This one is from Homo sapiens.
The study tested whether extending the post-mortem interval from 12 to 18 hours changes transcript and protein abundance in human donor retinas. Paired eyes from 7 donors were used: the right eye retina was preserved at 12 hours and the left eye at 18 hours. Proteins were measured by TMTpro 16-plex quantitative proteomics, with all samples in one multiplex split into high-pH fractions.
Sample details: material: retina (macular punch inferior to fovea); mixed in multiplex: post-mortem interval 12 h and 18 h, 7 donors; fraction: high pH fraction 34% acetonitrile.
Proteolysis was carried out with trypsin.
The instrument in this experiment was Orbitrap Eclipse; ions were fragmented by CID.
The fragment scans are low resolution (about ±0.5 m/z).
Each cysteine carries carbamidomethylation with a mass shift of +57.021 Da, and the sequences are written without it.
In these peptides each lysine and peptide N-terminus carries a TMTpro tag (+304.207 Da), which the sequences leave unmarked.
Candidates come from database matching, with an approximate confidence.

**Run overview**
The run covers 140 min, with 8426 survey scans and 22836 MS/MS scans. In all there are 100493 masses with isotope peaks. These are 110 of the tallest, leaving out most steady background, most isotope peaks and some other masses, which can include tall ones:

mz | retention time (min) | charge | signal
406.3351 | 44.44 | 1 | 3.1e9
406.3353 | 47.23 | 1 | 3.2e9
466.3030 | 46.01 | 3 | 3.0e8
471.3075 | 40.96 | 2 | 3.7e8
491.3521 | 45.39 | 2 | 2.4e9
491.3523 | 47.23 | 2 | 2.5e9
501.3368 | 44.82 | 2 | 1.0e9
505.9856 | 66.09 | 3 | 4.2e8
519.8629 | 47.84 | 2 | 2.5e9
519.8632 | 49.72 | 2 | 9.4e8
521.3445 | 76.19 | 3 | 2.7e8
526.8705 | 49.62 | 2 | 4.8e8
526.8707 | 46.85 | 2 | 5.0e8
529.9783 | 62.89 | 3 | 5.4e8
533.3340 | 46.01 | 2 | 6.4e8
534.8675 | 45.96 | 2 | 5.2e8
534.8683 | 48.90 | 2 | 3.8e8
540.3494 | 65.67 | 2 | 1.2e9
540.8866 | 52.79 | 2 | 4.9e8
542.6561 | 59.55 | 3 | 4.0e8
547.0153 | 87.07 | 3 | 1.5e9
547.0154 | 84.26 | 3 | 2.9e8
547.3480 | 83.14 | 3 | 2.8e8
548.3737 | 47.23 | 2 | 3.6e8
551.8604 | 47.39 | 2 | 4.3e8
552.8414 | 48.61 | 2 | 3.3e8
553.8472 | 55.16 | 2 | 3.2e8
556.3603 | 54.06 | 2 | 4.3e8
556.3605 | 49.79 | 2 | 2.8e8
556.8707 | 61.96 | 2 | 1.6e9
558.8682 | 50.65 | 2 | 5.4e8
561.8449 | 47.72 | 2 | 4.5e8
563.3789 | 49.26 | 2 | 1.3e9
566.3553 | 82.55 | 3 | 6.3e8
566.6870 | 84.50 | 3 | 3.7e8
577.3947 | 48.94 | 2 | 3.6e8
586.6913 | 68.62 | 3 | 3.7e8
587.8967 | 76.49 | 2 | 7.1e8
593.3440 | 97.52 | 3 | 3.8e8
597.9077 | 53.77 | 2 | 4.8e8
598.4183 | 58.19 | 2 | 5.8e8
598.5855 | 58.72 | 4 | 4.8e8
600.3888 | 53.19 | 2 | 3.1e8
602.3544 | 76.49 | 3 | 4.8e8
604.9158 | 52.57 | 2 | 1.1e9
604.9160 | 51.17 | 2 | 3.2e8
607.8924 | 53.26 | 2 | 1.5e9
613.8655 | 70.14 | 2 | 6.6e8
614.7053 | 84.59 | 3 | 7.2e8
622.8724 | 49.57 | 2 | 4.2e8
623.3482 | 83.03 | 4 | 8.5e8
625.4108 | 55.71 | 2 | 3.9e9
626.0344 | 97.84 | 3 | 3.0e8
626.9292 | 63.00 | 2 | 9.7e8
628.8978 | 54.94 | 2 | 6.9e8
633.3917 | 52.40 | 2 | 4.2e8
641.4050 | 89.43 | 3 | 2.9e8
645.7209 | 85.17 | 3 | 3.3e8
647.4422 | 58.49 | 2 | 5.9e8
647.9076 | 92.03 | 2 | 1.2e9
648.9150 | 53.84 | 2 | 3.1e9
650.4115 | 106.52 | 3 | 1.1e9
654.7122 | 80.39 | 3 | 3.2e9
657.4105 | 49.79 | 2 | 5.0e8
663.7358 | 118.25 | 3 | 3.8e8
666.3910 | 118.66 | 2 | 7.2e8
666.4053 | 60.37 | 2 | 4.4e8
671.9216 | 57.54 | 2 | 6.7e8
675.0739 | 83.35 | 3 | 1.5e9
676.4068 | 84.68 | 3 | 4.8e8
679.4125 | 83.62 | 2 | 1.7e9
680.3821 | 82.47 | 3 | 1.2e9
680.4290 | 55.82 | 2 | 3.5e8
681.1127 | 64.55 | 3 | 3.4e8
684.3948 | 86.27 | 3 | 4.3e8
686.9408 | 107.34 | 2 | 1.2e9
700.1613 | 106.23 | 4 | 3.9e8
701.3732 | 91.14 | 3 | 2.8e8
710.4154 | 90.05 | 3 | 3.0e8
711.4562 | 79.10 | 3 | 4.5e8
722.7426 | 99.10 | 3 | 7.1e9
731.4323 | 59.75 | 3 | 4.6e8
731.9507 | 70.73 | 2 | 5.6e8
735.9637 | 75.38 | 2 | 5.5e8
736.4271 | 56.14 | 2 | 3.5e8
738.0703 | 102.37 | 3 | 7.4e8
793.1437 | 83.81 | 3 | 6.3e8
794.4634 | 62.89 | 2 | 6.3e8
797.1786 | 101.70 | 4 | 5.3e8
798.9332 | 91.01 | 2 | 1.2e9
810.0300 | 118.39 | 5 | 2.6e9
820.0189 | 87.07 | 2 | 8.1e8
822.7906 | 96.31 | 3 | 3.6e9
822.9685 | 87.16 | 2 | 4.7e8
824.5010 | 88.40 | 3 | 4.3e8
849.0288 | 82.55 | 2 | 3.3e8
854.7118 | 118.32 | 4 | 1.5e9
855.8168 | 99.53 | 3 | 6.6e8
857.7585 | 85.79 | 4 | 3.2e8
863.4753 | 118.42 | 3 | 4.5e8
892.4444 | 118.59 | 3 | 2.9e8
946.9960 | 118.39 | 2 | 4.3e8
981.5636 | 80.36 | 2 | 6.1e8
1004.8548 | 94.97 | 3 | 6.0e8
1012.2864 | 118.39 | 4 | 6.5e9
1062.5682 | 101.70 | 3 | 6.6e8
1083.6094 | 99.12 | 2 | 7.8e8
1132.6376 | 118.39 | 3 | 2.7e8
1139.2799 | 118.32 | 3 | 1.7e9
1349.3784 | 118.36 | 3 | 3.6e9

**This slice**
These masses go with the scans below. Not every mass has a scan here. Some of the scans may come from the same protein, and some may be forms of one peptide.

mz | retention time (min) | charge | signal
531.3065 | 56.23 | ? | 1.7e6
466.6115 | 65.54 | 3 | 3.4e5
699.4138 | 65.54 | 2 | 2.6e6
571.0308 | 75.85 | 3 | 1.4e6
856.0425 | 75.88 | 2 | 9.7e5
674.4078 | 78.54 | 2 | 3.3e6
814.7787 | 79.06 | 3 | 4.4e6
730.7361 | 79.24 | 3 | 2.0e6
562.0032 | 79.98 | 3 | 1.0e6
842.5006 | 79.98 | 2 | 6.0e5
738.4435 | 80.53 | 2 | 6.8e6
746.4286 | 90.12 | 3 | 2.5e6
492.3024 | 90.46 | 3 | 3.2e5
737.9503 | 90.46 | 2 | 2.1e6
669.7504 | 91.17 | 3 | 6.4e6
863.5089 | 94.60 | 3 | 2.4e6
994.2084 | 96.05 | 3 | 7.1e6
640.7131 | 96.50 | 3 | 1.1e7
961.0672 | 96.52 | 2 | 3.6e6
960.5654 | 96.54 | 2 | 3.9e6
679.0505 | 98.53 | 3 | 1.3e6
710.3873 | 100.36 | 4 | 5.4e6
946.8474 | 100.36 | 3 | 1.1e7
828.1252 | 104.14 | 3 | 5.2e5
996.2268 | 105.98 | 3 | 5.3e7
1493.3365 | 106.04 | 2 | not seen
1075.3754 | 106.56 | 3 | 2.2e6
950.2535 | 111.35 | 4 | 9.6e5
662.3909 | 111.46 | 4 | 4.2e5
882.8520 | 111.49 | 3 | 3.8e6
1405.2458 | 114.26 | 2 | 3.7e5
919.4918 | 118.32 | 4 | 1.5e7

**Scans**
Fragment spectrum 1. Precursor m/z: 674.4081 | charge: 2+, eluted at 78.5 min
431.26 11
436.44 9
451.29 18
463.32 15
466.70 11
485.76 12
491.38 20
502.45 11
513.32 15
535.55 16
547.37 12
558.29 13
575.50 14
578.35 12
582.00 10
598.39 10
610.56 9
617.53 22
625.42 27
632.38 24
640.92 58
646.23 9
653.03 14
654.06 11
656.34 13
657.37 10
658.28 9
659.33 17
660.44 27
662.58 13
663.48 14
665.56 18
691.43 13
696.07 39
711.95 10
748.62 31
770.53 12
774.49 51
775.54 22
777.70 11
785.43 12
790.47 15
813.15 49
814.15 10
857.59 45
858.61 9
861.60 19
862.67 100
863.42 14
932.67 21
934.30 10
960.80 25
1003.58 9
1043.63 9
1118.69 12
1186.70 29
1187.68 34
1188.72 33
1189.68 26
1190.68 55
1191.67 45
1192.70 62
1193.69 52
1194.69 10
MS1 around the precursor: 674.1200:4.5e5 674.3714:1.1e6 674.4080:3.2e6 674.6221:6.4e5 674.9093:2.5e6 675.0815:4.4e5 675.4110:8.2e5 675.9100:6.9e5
Suggested sequence: WSVLAAAGLR
Reliability: 90%
Peaks accounted for:
- 558.29: y6+
- 770.53: y8+ +VL
- 857.59: y9+ +S
- 491.38: b1+ +W
- 578.35: b2+ +S
- 790.47: b4+ +VL
- 861.60: b5+ +A
- 932.67: b6+ +A
- 1003.58: b7+ +A
- 659.33: b3-H2O+
- 463.32: a1+
- 665.56: p-H2O++
- 858.61: y9+ M+1

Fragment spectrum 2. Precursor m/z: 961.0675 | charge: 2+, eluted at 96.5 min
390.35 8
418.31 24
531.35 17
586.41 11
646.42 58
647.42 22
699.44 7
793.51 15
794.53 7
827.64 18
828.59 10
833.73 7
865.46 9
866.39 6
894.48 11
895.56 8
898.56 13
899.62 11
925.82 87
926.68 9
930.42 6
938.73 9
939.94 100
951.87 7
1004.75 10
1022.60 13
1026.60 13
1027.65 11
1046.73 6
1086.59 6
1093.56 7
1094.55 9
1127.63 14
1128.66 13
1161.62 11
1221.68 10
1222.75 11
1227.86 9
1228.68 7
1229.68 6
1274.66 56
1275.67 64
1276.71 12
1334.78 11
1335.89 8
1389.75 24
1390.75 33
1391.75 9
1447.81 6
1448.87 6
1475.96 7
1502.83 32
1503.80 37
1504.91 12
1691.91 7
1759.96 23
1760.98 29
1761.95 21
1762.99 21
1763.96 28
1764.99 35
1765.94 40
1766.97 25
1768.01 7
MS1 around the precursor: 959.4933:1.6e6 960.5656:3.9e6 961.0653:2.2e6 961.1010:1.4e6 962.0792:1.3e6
Suggested sequence: LLDFTQAQILQGLR via the M+1 peak
Reliability: 99%
Peaks accounted for:
- 586.41: y5+
- 699.44: y6+ +I
- 827.64: y7+ +Q
- 898.56: y8+ +A
- 1026.60: y9+ +Q
- 1127.63: y10+ +T
- 1274.66: y11+ +F
- 1389.75: y12+ +D
- 1502.83: y13+ +L
- 418.31: b1+ +L
- 531.35: b2+ +L
- 646.42: b3+ +D
- 793.51: b4+ +F
- 894.48: b5+ +T
- 1022.60: b6+ +Q
- 1093.56: b7+ +A
- 1221.68: b8+ +Q
- 1334.78: b9+ +I
- 1447.81: b10+ +L
- 390.35: a1+
- 647.42: b3+ M+1
- 794.53: b4+ M+1
- 828.59: y7+ M+1
- 895.56: b5+ M+1
- 1027.65: y9+ M+1
- 1335.89: b9+ M+1
- 1448.87: b10+ M+1
- 1503.80: y13+ M+1

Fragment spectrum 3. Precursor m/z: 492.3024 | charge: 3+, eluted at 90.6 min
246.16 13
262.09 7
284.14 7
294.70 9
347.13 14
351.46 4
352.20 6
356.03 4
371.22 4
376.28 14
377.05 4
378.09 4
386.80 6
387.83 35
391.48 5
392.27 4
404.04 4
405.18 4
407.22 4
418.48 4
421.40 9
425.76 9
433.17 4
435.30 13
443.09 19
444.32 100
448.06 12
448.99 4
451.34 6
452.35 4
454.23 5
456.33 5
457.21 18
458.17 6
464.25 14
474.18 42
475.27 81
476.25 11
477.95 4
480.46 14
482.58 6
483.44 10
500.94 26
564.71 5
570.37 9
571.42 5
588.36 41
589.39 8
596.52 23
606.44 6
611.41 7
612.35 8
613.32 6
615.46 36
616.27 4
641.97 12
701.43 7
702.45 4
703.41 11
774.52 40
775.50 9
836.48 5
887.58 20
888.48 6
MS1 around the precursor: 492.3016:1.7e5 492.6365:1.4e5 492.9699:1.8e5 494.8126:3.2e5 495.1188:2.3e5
Suggested sequence: GILDALLQTAR
Reliability: 99%
Peaks accounted for:
- 246.16: y2+ +AR
- 347.13: y3+ +T
- 475.27: y4+ +Q
- 294.70: y5++ +L
- 701.43: y6+ +L
- 386.80: y7++ +A
- 703.41: b4+
- 774.52: b5+ +A
- 387.83: b5++
- 615.46: b9++
- 641.97: b10-H2O++
- 435.30: b6-H2O++ or y8-H2O++
- 444.32: y8++ or b6++
- 457.21: y4-H2O+ or b2-H2O+
- 500.94: y9++ or b7++
- 570.37: b3-H2O+ or y5-H2O+
- 588.36: y5+ or b3+
- 887.58: b6+ or y8+
- 476.25: y4+ M+1
- 702.45: y6+ M+1
- 775.50: b5+ M+1

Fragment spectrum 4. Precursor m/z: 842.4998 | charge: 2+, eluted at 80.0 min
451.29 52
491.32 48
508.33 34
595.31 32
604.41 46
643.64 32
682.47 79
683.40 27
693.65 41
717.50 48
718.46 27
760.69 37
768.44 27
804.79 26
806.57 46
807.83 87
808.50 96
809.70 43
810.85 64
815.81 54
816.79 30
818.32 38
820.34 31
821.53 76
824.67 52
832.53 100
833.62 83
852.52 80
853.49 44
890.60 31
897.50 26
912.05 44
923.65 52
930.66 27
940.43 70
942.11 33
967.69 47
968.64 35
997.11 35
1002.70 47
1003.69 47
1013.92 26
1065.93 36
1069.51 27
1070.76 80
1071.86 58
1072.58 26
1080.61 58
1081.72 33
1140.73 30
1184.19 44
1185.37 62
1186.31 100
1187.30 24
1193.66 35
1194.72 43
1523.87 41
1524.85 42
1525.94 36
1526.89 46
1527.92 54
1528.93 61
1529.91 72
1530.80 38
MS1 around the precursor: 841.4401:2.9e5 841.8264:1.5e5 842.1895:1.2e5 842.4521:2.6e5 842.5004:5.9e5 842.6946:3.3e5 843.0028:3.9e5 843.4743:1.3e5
Suggested sequence: WLLDGISSGK
Reliability: 99%
Peaks accounted for:
- 451.29: y1+ +K
- 508.33: y2+ +G
- 595.31: y3+ +S
- 682.47: y4+ +S
- 852.52: y6+ +GI
- 967.69: y7+ +D
- 1080.61: y8+ +L
- 1193.66: y9+ +L
- 491.32: b1+ +W
- 604.41: b2+ +L
- 717.50: b3+ +L
- 832.53: b4+ +D
- 1002.70: b6+ +GI
- 683.40: y4+ M+1
- 718.46: b3+ M+1
- 853.49: y6+ M+1
- 968.64: y7+ M+1
- 1081.72: y8+ M+1

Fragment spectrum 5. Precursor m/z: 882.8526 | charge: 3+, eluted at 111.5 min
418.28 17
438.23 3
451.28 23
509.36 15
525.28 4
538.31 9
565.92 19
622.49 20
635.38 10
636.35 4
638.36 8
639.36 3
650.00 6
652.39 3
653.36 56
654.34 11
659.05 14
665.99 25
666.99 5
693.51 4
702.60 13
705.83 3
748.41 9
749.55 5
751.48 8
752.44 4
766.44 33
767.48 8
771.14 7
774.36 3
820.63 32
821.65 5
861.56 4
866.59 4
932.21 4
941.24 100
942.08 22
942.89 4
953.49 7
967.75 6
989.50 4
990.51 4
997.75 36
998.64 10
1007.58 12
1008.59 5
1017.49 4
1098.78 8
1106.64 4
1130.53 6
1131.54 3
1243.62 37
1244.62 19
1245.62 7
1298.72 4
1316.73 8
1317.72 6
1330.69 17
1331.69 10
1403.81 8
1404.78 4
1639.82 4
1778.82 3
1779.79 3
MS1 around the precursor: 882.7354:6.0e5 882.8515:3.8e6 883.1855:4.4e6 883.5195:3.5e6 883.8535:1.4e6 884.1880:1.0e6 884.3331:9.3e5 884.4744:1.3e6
Suggested sequence: IPCVDAGLISPLVQLLN[+0.9840]SK
Reliability: 98%
Peaks accounted for:
- 451.28: y1+ +K
- 538.31: y2+ +S
- 653.36: y3+ +N[+0.9840]
- 766.44: y4+ +L
- 1007.58: y6+ +QL
- 1106.64: y7+ +V
- 1316.73: y9+ +PL
- 659.05: y9++
- 1403.81: y10+ +S
- 702.60: y10++
- 418.28: b1+ +I
- 774.36: b4+ +PCV
- 1017.49: b7+ +DAG
- 509.36: b7++
- 1130.53: b8+ +L
- 565.92: b8++
- 1243.62: b9+ +I
- 622.49: b9++
- 1330.69: b10+ +S
- 665.99: b10++
- 771.14: b12++ +PL
- 1639.82: b13+ +V
- 820.63: b13++
- 941.24: b15++ +QL
- 997.75: b16++ +L
- 1098.78: b18++ +N[+0.9840]S
- 635.38: y3-H2O+
- 748.41: y4-H2O+
- 861.56: y5-H2O+
- 650.00: y9-H2O++
- 693.51: y10-H2O++
- 932.21: b15-H2O++
- 654.34: y3+ M+1
- 749.55: y4-H2O+ M+1
- 767.48: y4+ M+1
- 1008.59: y6+ M+1
- 1131.54: b8+ M+1
- 1244.62: b9+ M+1
- 1317.72: y9+ M+1
- 1331.69: b10+ M+1
- 1404.78: y10+ M+1

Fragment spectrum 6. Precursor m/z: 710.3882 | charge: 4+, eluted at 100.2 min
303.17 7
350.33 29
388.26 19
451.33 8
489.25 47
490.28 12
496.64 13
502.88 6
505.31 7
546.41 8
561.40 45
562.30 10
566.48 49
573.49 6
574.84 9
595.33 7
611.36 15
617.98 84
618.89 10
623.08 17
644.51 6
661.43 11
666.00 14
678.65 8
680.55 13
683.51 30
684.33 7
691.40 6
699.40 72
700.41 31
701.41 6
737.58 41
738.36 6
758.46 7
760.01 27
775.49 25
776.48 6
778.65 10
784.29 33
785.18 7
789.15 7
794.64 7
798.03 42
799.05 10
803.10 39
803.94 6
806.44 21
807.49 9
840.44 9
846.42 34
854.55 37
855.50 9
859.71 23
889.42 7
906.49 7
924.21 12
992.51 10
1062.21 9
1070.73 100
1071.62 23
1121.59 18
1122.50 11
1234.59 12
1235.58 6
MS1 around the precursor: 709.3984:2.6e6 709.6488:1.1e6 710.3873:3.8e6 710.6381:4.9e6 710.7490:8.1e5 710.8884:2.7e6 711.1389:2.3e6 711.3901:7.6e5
Suggested sequence: TVWDWELMNDIKPIWQR
Reliability: 99%
Peaks accounted for:
- 303.17: y2+ +QR
- 489.25: y3+ +W
- 699.40: y5+ +PI
- 350.33: y5++
- 566.48: y6++ +K
- 623.08: y7++ +I
- 680.55: y8++ +D
- 737.58: y9++ +N
- 803.10: y10++ +M
- 859.71: y11++ +L
- 573.49: y11+++
- 924.21: y12++ +E
- 678.65: y13+++ +W
- 505.31: b2+ +TV
- 691.40: b3+ +W
- 806.44: b4+ +D
- 992.51: b5+ +W
- 1121.59: b6+ +E
- 561.40: b6++
- 1234.59: b7+ +L
- 617.98: b7++
- 683.51: b8++ +M
- 798.03: b10++ +ND
- 854.55: b11++ +I
- 1070.73: b12++ +K
- 490.28: y3+ M+1
- 700.41: y5+ M+1
- 807.49: b4+ M+1
- 1122.50: b6+ M+1
- 1235.58: b7+ M+1

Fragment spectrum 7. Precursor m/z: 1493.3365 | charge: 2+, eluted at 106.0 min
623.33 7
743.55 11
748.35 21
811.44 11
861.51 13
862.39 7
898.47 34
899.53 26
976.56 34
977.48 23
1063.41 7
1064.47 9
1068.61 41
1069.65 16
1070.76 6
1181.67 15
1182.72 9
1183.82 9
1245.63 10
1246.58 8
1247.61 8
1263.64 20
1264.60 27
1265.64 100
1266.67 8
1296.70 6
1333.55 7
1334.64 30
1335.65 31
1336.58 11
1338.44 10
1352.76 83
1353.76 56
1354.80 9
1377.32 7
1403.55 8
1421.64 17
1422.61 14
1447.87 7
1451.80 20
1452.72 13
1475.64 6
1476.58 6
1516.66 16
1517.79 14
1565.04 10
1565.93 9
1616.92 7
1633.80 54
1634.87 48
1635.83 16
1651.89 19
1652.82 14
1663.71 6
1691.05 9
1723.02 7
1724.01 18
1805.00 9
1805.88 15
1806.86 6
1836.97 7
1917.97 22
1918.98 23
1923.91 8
Suggested sequence: ALGSDLDSSLASLVGNLGISGTTTK
Reliability: 99%
Peaks accounted for:
- 811.44: y5+
- 898.47: y6+ +S
- 1068.61: y8+ +GI
- 1181.67: y9+ +L
- 1352.76: y11+ +GN
- 1451.80: y12+ +V
- 1651.89: y14+ +SL
- 1723.02: y15+ +A
- 748.35: b5+
- 861.51: b6+ +L
- 976.56: b7+ +D
- 1263.64: b10+ +SSL
- 1334.64: b11+ +A
- 1421.64: b12+ +S
- 1633.80: b14+ +LV
- 1805.00: b16+ +GN
- 1917.97: b17+ +L
- 1335.65: y11-NH3+
- 1296.70: y24-H2O++
- 1245.63: b10-H2O+
- 1616.92: b14-NH3+
- 862.39: b6+ M+1
- 977.48: b7+ M+1
- 1069.65: y8+ M+1
- 1182.72: y9+ M+1
- 1336.58: y11-NH3+ M+1
- 1353.76: y11+ M+1
- 1422.61: b12+ M+1
- 1452.72: y12+ M+1
- 1634.87: b14+ M+1
- 1652.82: y14+ M+1
- 1918.98: b17+ M+1

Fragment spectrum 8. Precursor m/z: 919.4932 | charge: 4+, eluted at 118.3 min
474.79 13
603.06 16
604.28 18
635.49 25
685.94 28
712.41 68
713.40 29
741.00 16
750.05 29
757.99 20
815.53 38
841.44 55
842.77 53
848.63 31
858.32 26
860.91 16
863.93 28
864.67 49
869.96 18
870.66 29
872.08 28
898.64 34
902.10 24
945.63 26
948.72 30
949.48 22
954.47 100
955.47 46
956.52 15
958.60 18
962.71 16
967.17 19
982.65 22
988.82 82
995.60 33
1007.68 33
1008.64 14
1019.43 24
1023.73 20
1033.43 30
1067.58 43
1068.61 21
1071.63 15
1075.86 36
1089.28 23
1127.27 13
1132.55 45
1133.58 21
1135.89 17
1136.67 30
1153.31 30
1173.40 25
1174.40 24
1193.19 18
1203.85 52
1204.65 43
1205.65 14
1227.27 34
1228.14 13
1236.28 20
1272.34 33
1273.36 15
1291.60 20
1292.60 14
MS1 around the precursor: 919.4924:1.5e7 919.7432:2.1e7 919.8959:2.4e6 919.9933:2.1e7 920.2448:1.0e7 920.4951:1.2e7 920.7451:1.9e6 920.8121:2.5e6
Suggested sequence: EGISQEALHTQMLTAVQEISHLIEPLANAAR
Reliability: 99%
Peaks accounted for:
- 712.41: y7+
- 841.44: y8+ +E
- 954.47: y9+ +I
- 1067.58: y10+ +L
- 1204.65: y11+ +H
- 603.06: y11++
- 1291.60: y12+ +S
- 967.17: y18++
- 1023.73: y19++ +L
- 1089.28: y20++ +M
- 1153.31: y21++ +Q
- 1203.85: y22++ +T
- 1272.34: y23++ +H
- 848.63: y23+++
- 995.60: y27+++
- 604.28: b3+ +EGI
- 1019.43: b7+
- 1132.55: b8+ +L
- 635.49: b9++ +H
- 685.94: b10++ +T
- 750.05: b11++ +Q
- 815.53: b12++ +M
- 1007.68: b16++
- 1071.63: b17++ +Q
- 1236.28: b20++ +EIS
- 988.82: b24+++
- 1227.27: b20-H2O++
- 872.08: b13++ or y16-H2O++
- 713.40: y7+ M+1
- 955.47: y9+ M+1
- 1068.61: y10+ M+1
- 1133.58: b8+ M+1
- 1205.65: y11+ M+1
- 1292.60: y12+ M+1

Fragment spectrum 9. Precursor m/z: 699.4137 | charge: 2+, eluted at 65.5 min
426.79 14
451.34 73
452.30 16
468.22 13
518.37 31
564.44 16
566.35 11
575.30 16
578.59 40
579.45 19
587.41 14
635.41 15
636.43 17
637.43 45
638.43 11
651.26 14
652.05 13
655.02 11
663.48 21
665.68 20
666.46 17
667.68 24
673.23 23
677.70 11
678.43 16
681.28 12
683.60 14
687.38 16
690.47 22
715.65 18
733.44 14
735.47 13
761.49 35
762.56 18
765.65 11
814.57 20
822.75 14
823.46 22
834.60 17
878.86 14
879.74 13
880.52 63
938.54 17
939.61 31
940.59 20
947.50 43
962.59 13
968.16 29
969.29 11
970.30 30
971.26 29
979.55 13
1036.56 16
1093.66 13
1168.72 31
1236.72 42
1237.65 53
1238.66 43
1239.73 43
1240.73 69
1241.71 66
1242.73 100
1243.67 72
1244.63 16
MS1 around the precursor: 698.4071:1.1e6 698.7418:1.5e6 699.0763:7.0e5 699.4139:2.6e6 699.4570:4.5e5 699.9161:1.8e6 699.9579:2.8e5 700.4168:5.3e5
Suggested sequence: GGVGWWK
Reliability: 99%
Peaks accounted for:
- 451.34: y1+ +K
- 637.43: y2+ +W
- 823.46: y3+ +W
- 880.52: y4+ +G
- 979.55: y5+ +V
- 1036.56: y6+ +G
- 518.37: b3+ +GGV
- 575.30: b4+ +G
- 761.49: b5+ +W
- 947.50: b6+ +W
- 962.59: y5-NH3+
- 733.44: a5+
- 690.47: p-H2O++
- 452.30: y1+ M+1
- 638.43: y2+ M+1
- 762.56: b5+ M+1

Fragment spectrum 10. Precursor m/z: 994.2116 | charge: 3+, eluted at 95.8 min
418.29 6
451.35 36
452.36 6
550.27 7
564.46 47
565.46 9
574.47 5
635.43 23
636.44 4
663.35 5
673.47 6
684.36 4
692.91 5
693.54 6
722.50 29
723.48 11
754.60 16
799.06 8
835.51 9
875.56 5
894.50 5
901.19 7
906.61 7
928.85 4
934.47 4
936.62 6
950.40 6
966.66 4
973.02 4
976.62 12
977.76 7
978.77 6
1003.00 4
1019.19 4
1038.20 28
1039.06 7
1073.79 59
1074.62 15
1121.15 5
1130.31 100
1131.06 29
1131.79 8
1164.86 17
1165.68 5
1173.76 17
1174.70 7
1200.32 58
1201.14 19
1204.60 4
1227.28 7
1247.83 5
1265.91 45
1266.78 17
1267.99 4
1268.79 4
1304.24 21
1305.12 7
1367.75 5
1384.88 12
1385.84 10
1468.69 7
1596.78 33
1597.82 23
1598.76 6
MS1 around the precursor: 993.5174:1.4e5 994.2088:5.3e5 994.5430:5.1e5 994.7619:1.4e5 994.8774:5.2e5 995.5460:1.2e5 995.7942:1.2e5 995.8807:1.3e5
Suggested sequence: IGVVGGCQEYTGAPYFAAISALK
Reliability: 99%
Peaks accounted for:
- 451.35: y1+ +K
- 564.46: y2+ +L
- 635.43: y3+ +A
- 722.50: y4+ +S
- 835.51: y5+ +I
- 906.61: y6+ +A
- 1384.88: y10+
- 692.91: y10++
- 418.29: b1+ +I
- 574.47: b3+ +GV
- 673.47: b4+ +V
- 1367.75: b10+
- 1468.69: b11+ +T
- 1596.78: b13+ +GA
- 799.06: b13++
- 1038.20: b17++
- 1073.79: b18++ +A
- 1130.31: b19++ +I
- 1173.76: b20++ +S
- 1265.91: b22++ +AL
- 754.60: b12-H2O++
- 1121.15: b19-H2O++
- 1164.86: b20-H2O++
- 1200.32: b21-H2O++
- 452.36: y1+ M+1
- 565.46: y2+ M+1
- 636.44: y3+ M+1
- 723.48: y4+ M+1
- 1385.84: y10+ M+1
- 1597.82: b13+ M+1

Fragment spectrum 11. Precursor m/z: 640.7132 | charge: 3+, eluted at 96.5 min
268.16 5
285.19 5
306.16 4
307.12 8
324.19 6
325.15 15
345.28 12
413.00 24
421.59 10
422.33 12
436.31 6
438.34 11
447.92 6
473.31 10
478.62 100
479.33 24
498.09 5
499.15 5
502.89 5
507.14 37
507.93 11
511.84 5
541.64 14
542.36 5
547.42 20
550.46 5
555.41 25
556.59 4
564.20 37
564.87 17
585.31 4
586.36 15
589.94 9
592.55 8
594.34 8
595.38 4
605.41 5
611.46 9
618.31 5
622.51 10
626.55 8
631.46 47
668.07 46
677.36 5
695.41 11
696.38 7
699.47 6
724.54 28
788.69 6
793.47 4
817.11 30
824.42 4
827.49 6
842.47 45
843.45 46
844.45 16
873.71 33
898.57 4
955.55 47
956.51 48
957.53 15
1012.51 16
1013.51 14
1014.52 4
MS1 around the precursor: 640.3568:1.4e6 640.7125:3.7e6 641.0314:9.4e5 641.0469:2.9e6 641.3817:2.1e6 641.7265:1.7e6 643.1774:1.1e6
Suggested sequence: LLDFTQAQILQGLR
Reliability: 90%
Peaks accounted for:
- 345.28: y3+ +GLR
- 473.31: y4+ +Q
- 586.36: y5+ +L
- 699.47: y6+ +I
- 827.49: y7+ +Q
- 898.57: y8+ +A
- 564.20: y10++ +TQ
- 695.41: y12++ +DF
- 793.47: b4+
- 547.42: b7++ +TQA
- 611.46: b8++ +Q
- 668.07: b9++ +I
- 724.54: b10++ +L
- 788.69: b11++ +Q
- 817.11: b12++ +G
- 873.71: b13++ +L
- 555.41: y10-H2O++

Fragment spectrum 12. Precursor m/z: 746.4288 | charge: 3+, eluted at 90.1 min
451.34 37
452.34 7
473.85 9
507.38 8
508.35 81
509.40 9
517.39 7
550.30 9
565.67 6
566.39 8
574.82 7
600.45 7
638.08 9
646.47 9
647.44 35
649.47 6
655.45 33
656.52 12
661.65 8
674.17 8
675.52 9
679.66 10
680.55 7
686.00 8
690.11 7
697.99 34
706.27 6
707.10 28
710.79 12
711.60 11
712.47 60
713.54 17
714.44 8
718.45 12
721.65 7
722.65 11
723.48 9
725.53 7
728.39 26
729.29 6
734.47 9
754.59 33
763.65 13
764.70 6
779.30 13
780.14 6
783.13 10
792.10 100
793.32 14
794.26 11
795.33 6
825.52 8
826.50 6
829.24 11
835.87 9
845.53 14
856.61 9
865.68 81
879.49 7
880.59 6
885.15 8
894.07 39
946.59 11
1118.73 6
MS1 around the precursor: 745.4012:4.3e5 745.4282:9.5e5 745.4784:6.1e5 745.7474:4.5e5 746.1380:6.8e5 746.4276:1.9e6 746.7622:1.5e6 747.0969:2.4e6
Suggested sequence: VLSQLTSDYTIGFGK
Reliability: 99%
Peaks accounted for:
- 451.34: y1+ +K
- 508.35: y2+ +G
- 655.45: y3+ +F
- 712.47: y4+ +G
- 825.52: y5+ +I
- 646.47: y9++
- 517.39: b2+ +VL
- 845.53: b5+ +SQL
- 946.59: b6+ +T
- 574.82: b8++ +SD
- 707.10: b10++ +YT
- 763.65: b11++ +I
- 792.10: b12++ +G
- 865.68: b13++ +F
- 894.07: b14++ +G
- 647.44: b9-H2O++
- 697.99: b10-H2O++
- 754.59: b11-H2O++
- 783.13: b12-H2O++
- 856.61: b13-H2O++
- 452.34: y1+ M+1
- 509.40: y2+ M+1
- 713.54: y4+ M+1

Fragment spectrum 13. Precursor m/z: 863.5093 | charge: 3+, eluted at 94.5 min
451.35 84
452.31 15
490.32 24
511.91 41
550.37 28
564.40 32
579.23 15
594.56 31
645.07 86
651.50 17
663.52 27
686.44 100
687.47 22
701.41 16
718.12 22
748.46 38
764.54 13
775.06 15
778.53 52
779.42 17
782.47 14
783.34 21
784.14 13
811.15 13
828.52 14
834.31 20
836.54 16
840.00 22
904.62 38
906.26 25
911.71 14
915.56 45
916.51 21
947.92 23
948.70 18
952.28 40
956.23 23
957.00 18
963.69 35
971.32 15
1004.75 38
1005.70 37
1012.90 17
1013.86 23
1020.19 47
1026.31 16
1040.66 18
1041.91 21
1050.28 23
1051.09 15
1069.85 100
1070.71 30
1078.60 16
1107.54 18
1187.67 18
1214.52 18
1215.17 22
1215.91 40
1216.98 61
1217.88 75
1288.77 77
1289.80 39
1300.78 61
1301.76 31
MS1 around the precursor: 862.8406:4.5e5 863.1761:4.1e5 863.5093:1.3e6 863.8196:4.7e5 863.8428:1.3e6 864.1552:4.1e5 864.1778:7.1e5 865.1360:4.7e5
Suggested sequence: ANPVPASVFLPLYHDLVK
Reliability: 99%
Peaks accounted for:
- 451.35: y1+ +K
- 550.37: y2+ +V
- 663.52: y3+ +L
- 778.53: y4+ +D
- 915.56: y5+ +H
- 1078.60: y6+ +Y
- 1288.77: y8+ +PL
- 645.07: y8++
- 701.41: y9++ +L
- 775.06: y10++ +F
- 579.23: y12+++ +SV
- 952.28: y14++ +PA
- 1050.28: y16++ +PV
- 490.32: b2+ +AN
- 686.44: b4+ +PV
- 783.34: b5+ +P
- 1040.66: b8+ +ASV
- 1187.67: b9+ +F
- 594.56: b9++
- 1300.78: b10+ +L
- 906.26: b14++
- 963.69: b15++ +D
- 1020.19: b16++ +L
- 1069.85: b17++ +V
- 836.54: b6-H2O+
- 828.52: b13-H2O++
- 452.31: y1+ M+1
- 687.47: b4+ M+1
- 779.42: y4+ M+1
- 784.14: b5+ M+1
- 916.51: y5+ M+1
- 1289.80: y8+ M+1
- 1301.76: b10+ M+1

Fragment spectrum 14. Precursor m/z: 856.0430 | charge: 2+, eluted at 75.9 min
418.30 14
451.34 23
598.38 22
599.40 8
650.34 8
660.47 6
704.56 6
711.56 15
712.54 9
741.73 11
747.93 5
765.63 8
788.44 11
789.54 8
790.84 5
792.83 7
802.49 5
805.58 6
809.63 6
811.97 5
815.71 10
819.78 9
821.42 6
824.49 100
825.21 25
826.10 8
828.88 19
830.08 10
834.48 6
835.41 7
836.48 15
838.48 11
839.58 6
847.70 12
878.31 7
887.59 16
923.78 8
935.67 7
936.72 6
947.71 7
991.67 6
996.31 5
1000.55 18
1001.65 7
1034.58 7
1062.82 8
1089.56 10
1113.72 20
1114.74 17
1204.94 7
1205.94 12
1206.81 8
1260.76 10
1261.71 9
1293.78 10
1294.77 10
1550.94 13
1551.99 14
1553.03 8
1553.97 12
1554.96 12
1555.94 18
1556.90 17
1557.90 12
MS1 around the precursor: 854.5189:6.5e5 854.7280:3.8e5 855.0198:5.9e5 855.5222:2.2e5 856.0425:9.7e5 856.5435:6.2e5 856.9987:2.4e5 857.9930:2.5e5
Suggested sequence: LQNQVLLFK
Reliability: 99%
Peaks accounted for:
- 451.34: y1+ +K
- 598.38: y2+ +F
- 711.56: y3+ +L
- 824.49: y4+ +L
- 1293.78: y8+
- 418.30: b1+ +L
- 660.47: b3+ +QN
- 788.44: b4+ +Q
- 887.59: b5+ +V
- 1000.55: b6+ +L
- 1113.72: b7+ +L
- 1260.76: b8+ +F
- 1034.58: y6-NH3+
- 599.40: y2+ M+1
- 712.54: y3+ M+1
- 1001.65: b6+ M+1
- 1114.74: b7+ M+1
- 1261.71: b8+ M+1
- 1294.77: y8+ M+1

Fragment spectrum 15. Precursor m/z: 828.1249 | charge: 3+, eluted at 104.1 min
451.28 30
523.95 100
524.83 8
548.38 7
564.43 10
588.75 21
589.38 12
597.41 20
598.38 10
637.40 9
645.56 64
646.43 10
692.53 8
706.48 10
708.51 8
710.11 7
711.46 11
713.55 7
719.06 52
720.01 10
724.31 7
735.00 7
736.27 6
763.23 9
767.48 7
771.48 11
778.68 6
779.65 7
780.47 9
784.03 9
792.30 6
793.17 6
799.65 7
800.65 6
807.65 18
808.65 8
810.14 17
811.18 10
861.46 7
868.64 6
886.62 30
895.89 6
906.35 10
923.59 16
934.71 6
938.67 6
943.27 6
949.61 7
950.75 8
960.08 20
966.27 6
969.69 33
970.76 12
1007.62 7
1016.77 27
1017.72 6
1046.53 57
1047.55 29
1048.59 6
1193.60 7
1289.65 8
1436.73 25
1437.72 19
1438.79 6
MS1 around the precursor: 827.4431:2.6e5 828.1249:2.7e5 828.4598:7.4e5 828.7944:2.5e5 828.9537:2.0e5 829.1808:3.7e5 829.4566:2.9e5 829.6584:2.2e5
Suggested sequence: DLLSQWEIFPPQSWK
Reliability: 99%
Peaks accounted for:
- 451.28: y1+ +K
- 637.40: y2+ +W
- 724.31: y3+ +S
- 949.61: y5+ +PQ
- 1046.53: y6+ +P
- 523.95: y6++
- 1193.60: y7+ +F
- 597.41: y7++
- 861.46: b5+
- 1289.65: b8+ +WEI
- 645.56: b8++
- 1436.73: b9+ +F
- 719.06: b9++
- 767.48: b10++ +P
- 923.59: b13++ +PQS
- 1016.77: b14++ +W
- 706.48: y3-H2O+
- 1007.62: b14-H2O++
- 1437.72: b9+ M+1

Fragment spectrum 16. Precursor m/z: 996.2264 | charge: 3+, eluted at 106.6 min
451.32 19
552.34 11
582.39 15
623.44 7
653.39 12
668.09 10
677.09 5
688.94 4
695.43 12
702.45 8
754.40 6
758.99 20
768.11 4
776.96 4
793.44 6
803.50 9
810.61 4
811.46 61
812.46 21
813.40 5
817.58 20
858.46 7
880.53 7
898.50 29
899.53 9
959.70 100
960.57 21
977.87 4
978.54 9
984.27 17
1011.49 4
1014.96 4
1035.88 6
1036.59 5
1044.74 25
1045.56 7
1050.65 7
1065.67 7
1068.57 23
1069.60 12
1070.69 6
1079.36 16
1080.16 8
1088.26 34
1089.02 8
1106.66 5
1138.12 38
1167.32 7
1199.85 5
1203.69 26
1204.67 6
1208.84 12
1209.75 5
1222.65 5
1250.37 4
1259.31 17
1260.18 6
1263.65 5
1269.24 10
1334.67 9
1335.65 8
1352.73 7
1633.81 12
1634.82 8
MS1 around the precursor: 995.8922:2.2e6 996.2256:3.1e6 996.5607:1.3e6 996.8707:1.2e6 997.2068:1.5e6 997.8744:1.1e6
Suggested sequence: ALGSDLDSSLASLVGNLGISGTTTK via the M+1 peak
Reliability: 90%
Peaks accounted for:
- 451.32: y1+ +K
- 552.34: y2+ +T
- 653.39: y3+ +T
- 754.40: y4+ +T
- 811.46: y5+ +G
- 898.50: y6+ +S
- 1011.49: y7+ +I
- 1068.57: y8+ +G
- 1352.73: y11+ +GNL
- 677.09: y11++
- 1263.65: b10+
- 1334.67: b11+ +A
- 768.11: b13++ +SL
- 1633.81: b14+ +V
- 959.70: b17++ +GNL
- 1044.74: b19++ +GI
- 1088.26: b20++ +S
- 1167.32: b22++ +GT
- 793.44: y5-H2O+
- 880.53: y6-H2O+
- 1050.65: y8-H2O+
- 702.45: b12-H2O++
- 758.99: b13-H2O++
- 1079.36: b20-H2O++
- 1208.84: b23-H2O++
- 1259.31: b24-H2O++
- 817.58: b14++ or y14-H2O++
- 812.46: y5+ M+1
- 899.53: y6+ M+1
- 1069.60: y8+ M+1
- 1335.65: b11+ M+1
- 1634.82: b14+ M+1

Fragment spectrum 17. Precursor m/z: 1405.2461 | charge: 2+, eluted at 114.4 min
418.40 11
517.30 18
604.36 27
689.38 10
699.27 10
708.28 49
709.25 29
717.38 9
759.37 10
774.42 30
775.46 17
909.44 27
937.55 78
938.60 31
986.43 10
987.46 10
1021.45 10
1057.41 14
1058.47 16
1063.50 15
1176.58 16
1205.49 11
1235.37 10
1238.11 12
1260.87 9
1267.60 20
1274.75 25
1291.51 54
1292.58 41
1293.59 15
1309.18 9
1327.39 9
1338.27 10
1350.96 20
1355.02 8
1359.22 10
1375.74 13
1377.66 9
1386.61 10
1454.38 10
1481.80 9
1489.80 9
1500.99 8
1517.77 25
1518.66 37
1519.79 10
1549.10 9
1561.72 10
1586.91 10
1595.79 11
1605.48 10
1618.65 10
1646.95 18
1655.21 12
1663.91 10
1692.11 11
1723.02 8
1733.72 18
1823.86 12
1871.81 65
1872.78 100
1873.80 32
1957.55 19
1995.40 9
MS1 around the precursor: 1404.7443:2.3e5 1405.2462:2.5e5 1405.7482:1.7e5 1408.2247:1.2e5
Suggested sequence: LVSIGYPQELLSFAYDSTFPTR via the M+1 peak
Reliability: 85%
Other candidates: LVSIGYPQ[+0.9840]ELLSFAYDSTFPTR 15%
Peaks accounted for (first sequence):
- 708.28: y6+
- 986.43: y8+ +YD
- 1057.41: y9+ +A
- 1291.51: y11+ +SF
- 759.37: y13++ +LL
- 1871.81: y16+ +PQE
- 517.30: b2+ +LV
- 604.36: b3+ +S
- 717.38: b4+ +I
- 774.42: b5+ +G
- 937.55: b6+ +Y
- 1274.75: b9-NH3+
- 1586.91: b12-H2O+
- 689.38: a4+
- 909.44: a6+
- 1489.80: a11+
- 1386.61: y12-H2O+ or b10-H2O+
- 1517.77: b11+ or y13+
- 709.25: y6+ M+1
- 775.46: b5+ M+1
- 938.60: b6+ M+1
- 1292.58: y11+ M+1

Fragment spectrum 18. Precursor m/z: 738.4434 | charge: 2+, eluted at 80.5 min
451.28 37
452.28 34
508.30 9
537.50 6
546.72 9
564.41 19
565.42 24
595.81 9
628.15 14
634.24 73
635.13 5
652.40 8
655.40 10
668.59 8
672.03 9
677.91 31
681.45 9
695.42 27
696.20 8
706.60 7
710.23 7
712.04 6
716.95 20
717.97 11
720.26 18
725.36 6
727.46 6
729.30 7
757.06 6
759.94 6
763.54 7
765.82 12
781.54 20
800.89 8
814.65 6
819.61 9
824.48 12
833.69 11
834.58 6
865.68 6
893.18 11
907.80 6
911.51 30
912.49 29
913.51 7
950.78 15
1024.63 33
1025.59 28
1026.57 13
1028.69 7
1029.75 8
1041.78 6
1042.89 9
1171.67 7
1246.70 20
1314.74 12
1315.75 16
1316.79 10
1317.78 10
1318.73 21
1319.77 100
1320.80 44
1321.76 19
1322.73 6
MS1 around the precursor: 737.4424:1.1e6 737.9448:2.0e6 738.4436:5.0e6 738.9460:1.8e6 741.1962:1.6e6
Suggested sequence: FLSEMLK
Reliability: 99%
Peaks accounted for:
- 451.28: y1+ +K
- 564.41: y2+ +L
- 695.42: y3+ +M
- 824.48: y4+ +E
- 911.51: y5+ +S
- 1024.63: y6+ +L
- 565.42: b2+ +FL
- 652.40: b3+ +S
- 781.54: b4+ +E
- 912.49: b5+ +M
- 1025.59: b6+ +L
- 763.54: b4-H2O+
- 537.50: a2+
- 913.51: b5+ M+1
- 1026.57: b6+ M+1

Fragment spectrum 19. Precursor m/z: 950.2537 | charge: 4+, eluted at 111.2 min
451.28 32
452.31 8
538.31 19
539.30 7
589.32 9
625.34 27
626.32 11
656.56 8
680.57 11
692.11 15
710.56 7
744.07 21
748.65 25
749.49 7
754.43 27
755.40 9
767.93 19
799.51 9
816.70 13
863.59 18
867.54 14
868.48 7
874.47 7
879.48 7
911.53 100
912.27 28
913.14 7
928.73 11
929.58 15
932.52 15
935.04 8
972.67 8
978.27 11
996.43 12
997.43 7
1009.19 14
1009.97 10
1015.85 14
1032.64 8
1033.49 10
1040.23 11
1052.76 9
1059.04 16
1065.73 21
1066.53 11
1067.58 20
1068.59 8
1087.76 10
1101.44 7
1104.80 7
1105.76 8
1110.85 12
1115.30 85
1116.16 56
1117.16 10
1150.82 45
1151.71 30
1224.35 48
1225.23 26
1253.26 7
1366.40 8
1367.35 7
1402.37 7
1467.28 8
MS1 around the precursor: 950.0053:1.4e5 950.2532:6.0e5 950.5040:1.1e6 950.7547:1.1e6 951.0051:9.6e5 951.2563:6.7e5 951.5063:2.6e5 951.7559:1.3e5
Suggested sequence: LLGIHCQNAALTEMCLVAFGNLAELESSK
Reliability: 99%
Peaks accounted for:
- 451.28: y1+ +K
- 538.31: y2+ +S
- 625.34: y3+ +S
- 754.43: y4+ +E
- 867.54: y5+ +L
- 996.43: y6+ +E
- 1067.58: y7+ +A
- 1101.44: y17++
- 1033.49: y25+++
- 656.56: b9++
- 692.11: b10++ +A
- 748.65: b11++ +L
- 863.59: b13++ +TE
- 1009.19: b15++ +MC
- 1065.73: b16++ +L
- 1115.30: b17++ +V
- 1150.82: b18++ +A
- 1224.35: b19++ +F
- 1366.40: b22++ +GNL
- 452.31: y1+ M+1
- 539.30: y2+ M+1
- 626.32: y3+ M+1
- 755.40: y4+ M+1
- 868.48: y5+ M+1
- 997.43: y6+ M+1
- 1068.59: y7+ M+1

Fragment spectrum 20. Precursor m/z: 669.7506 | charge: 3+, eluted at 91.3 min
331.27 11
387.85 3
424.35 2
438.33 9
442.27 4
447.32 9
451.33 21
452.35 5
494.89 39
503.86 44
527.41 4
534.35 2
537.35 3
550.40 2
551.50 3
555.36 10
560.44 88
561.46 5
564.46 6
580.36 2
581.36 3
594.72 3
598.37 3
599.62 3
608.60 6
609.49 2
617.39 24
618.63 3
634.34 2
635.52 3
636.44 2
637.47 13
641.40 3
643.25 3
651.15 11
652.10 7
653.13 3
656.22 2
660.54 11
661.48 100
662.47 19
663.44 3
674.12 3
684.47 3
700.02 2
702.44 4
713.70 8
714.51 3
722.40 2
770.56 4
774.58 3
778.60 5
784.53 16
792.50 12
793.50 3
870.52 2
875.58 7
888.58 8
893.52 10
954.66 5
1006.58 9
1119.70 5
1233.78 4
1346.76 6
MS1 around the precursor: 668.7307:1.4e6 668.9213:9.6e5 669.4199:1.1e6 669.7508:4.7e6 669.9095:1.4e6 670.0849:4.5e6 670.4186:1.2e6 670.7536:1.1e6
Suggested sequence: TSGLETLLNIPIK
Reliability: 99%
Peaks accounted for:
- 451.33: y1+ +K
- 564.46: y2+ +I
- 661.48: y3+ +P
- 331.27: y3++
- 774.58: y4+ +I
- 888.58: y5+ +N
- 550.40: b3+ +TSG
- 792.50: b5+ +LE
- 893.52: b6+ +T
- 447.32: b6++
- 1006.58: b7+ +L
- 503.86: b7++
- 1119.70: b8+ +L
- 560.44: b8++
- 1233.78: b9+ +N
- 617.39: b9++
- 1346.76: b10+ +I
- 722.40: b11++ +P
- 438.33: b6-H2O++
- 494.89: b7-H2O++
- 713.70: b11-H2O++
- 452.35: y1+ M+1
- 662.47: y3+ M+1
- 793.50: b5+ M+1

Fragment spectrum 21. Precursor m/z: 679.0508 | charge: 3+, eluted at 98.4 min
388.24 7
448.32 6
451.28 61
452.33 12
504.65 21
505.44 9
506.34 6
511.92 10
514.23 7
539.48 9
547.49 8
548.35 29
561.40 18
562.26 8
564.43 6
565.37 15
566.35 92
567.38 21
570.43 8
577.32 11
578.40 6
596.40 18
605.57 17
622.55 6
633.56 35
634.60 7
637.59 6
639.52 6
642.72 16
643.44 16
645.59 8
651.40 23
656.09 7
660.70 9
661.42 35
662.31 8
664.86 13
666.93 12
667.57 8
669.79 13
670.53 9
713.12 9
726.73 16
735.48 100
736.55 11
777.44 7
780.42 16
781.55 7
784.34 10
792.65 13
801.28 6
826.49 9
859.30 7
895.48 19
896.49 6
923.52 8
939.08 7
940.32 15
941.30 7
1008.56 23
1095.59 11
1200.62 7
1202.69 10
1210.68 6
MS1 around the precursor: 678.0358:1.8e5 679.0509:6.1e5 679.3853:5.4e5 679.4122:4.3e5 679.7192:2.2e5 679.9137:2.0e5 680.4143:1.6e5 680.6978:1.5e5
Suggested sequence: NTLFN[+0.9840]LSNFLDK
Reliability: 75%
Other candidates: N[+0.9840]TLFNLSNFLDK 25%
Peaks accounted for (first sequence):
- 451.28: y1+ +K
- 566.35: y2+ +D
- 826.49: y4+ +FL
- 514.23: y6++ +SN
- 633.56: b3+ +NTL
- 780.42: b4+ +F
- 895.48: b5+ +N[+0.9840]
- 1008.56: b6+ +L
- 1095.59: b7+ +S
- 605.57: b8++ +N
- 735.48: b10++ +FL
- 661.42: y3-H2O+
- 923.52: y5-NH3+
- 539.48: b7-H2O++
- 596.40: b8-H2O++
- 548.35: b7++ or y2-H2O+
- 452.33: y1+ M+1
- 567.38: y2+ M+1
- 634.60: b3+ M+1
- 662.31: y3-H2O+ M+1
- 781.55: b4+ M+1
- 896.49: b5+ M+1

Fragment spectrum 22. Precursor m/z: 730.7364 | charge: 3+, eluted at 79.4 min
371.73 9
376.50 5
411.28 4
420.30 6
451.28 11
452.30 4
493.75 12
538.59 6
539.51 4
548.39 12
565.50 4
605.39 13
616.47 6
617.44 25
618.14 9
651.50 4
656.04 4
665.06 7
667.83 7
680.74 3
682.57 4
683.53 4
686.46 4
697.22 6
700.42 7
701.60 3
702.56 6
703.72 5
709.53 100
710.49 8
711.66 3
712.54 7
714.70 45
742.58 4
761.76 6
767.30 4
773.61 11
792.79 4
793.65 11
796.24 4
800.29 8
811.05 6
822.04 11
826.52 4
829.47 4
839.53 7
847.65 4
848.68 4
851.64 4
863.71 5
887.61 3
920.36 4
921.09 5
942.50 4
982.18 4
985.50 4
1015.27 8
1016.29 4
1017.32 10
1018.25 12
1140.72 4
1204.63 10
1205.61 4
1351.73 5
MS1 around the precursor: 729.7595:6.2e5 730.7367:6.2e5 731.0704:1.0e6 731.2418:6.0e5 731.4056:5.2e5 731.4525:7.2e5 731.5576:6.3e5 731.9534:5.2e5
Suggested sequence: IM[+15.9949]TYLFDFPHGPK
Reliability: 99%
Peaks accounted for:
- 451.28: y1+ +K
- 548.39: y2+ +P
- 605.39: y3+ +G
- 742.58: y4+ +H
- 371.73: y4++
- 839.53: y5+ +P
- 420.30: y5++
- 493.75: y6++ +F
- 829.47: b4+
- 942.50: b5+ +L
- 1204.63: b7+ +FD
- 1351.73: b8+ +F
- 793.65: b10++ +PH
- 822.04: b11++ +G
- 452.30: y1+ M+1
- 1205.61: b7+ M+1

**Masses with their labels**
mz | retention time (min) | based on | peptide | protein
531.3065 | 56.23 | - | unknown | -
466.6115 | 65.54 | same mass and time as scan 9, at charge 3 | GGVGWWK | ERLEC1
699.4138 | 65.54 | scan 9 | GGVGWWK | ERLEC1
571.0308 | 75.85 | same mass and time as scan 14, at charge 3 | LQNQVLLFK | VPS8
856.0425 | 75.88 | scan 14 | LQNQVLLFK | VPS8
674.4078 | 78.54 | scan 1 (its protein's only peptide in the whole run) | WSVLAAAGLR | LRWD1 (rests on one peptide)
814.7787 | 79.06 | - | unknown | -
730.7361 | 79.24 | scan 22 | IM[+15.9949]TYLFDFPHGPK | NT5C2
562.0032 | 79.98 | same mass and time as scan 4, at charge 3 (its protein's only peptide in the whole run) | WLLDGISSGK | PALMD (rests on one peptide)
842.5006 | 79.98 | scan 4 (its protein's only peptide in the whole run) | WLLDGISSGK | PALMD (rests on one peptide)
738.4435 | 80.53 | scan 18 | FLSEMLK | DSP
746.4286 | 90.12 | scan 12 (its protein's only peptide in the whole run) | VLSQLTSDYTIGFGK | ITGB4 (rests on one peptide)
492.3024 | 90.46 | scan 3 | GILDALLQTAR | SLC25A35
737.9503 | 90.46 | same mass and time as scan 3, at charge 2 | GILDALLQTAR | SLC25A35
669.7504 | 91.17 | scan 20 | TSGLETLLNIPIK | DSP
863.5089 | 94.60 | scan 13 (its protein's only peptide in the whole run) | ANPVPASVFLPLYHDLVK | FAM161A (rests on one peptide)
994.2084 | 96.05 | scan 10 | IGVVGGCQEYTGAPYFAAISALK | NAXD
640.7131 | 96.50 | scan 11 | LLDFTQAQILQGLR | NBAS
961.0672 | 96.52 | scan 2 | LLDFTQAQILQGLR via the M+1 peak | NBAS
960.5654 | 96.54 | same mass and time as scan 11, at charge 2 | LLDFTQAQILQGLR | NBAS
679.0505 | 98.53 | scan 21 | NTLFN[+0.9840]LSNFLDK (site uncertain) | SNAP91 (or a close relative)
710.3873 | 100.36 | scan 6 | TVWDWELMNDIKPIWQR | HSP90B1
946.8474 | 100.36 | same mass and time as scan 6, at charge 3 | TVWDWELMNDIKPIWQR | HSP90B1
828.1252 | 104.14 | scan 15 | DLLSQWEIFPPQSWK | SLC25A35
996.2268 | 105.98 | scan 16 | ALGSDLDSSLASLVGNLGISGTTTK via the M+1 peak | SNAP91
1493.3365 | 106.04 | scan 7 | ALGSDLDSSLASLVGNLGISGTTTK | SNAP91
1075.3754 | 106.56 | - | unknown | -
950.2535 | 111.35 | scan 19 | LLGIHCQNAALTEMCLVAFGNLAELESSK | RAP1GDS1
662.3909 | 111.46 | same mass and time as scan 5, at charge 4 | IPCVDAGLISPLVQLLN[+0.9840]SK | RAP1GDS1
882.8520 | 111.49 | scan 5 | IPCVDAGLISPLVQLLN[+0.9840]SK | RAP1GDS1
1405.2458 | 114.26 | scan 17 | LVSIGYPQELLSFAYDSTFPTR via the M+1 peak | NT5C2
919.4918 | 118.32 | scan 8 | EGISQEALHTQMLTAVQEISHLIEPLANAAR | TLN1

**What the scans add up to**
- Scans 3 and 15: 2 peptides of Solute carrier family 25 member 35 (SLC25A35, Q3KQZ1). These scans cover residues 192-206 and 249-259 of its 300 residues.
- Scans 5 and 19: 2 peptides of Rap1 GTPase-GDP dissociation stimulator 1 (RAP1GDS1, P52306). These scans cover residues 83-101 and 188-216 of its 607 residues.
- Scans 7, 16 and 21: 2 peptides of Clathrin coat assembly protein AP180 (SNAP91, O60641). These scans cover residues 101-112 and 752-776 of its 907 residues. 1 of the peptides could also come from a close relative.
- Scans 17 and 22: 2 peptides of Cytosolic purine 5'-nucleotidase (NT5C2, P49902). These scans cover residues 77-98 and 259-271 of its 561 residues.
- Scans 18 and 20: 2 peptides of Desmoplakin (DSP, P15924). These scans cover residues 969-981 and 1016-1022 of its 2871 residues.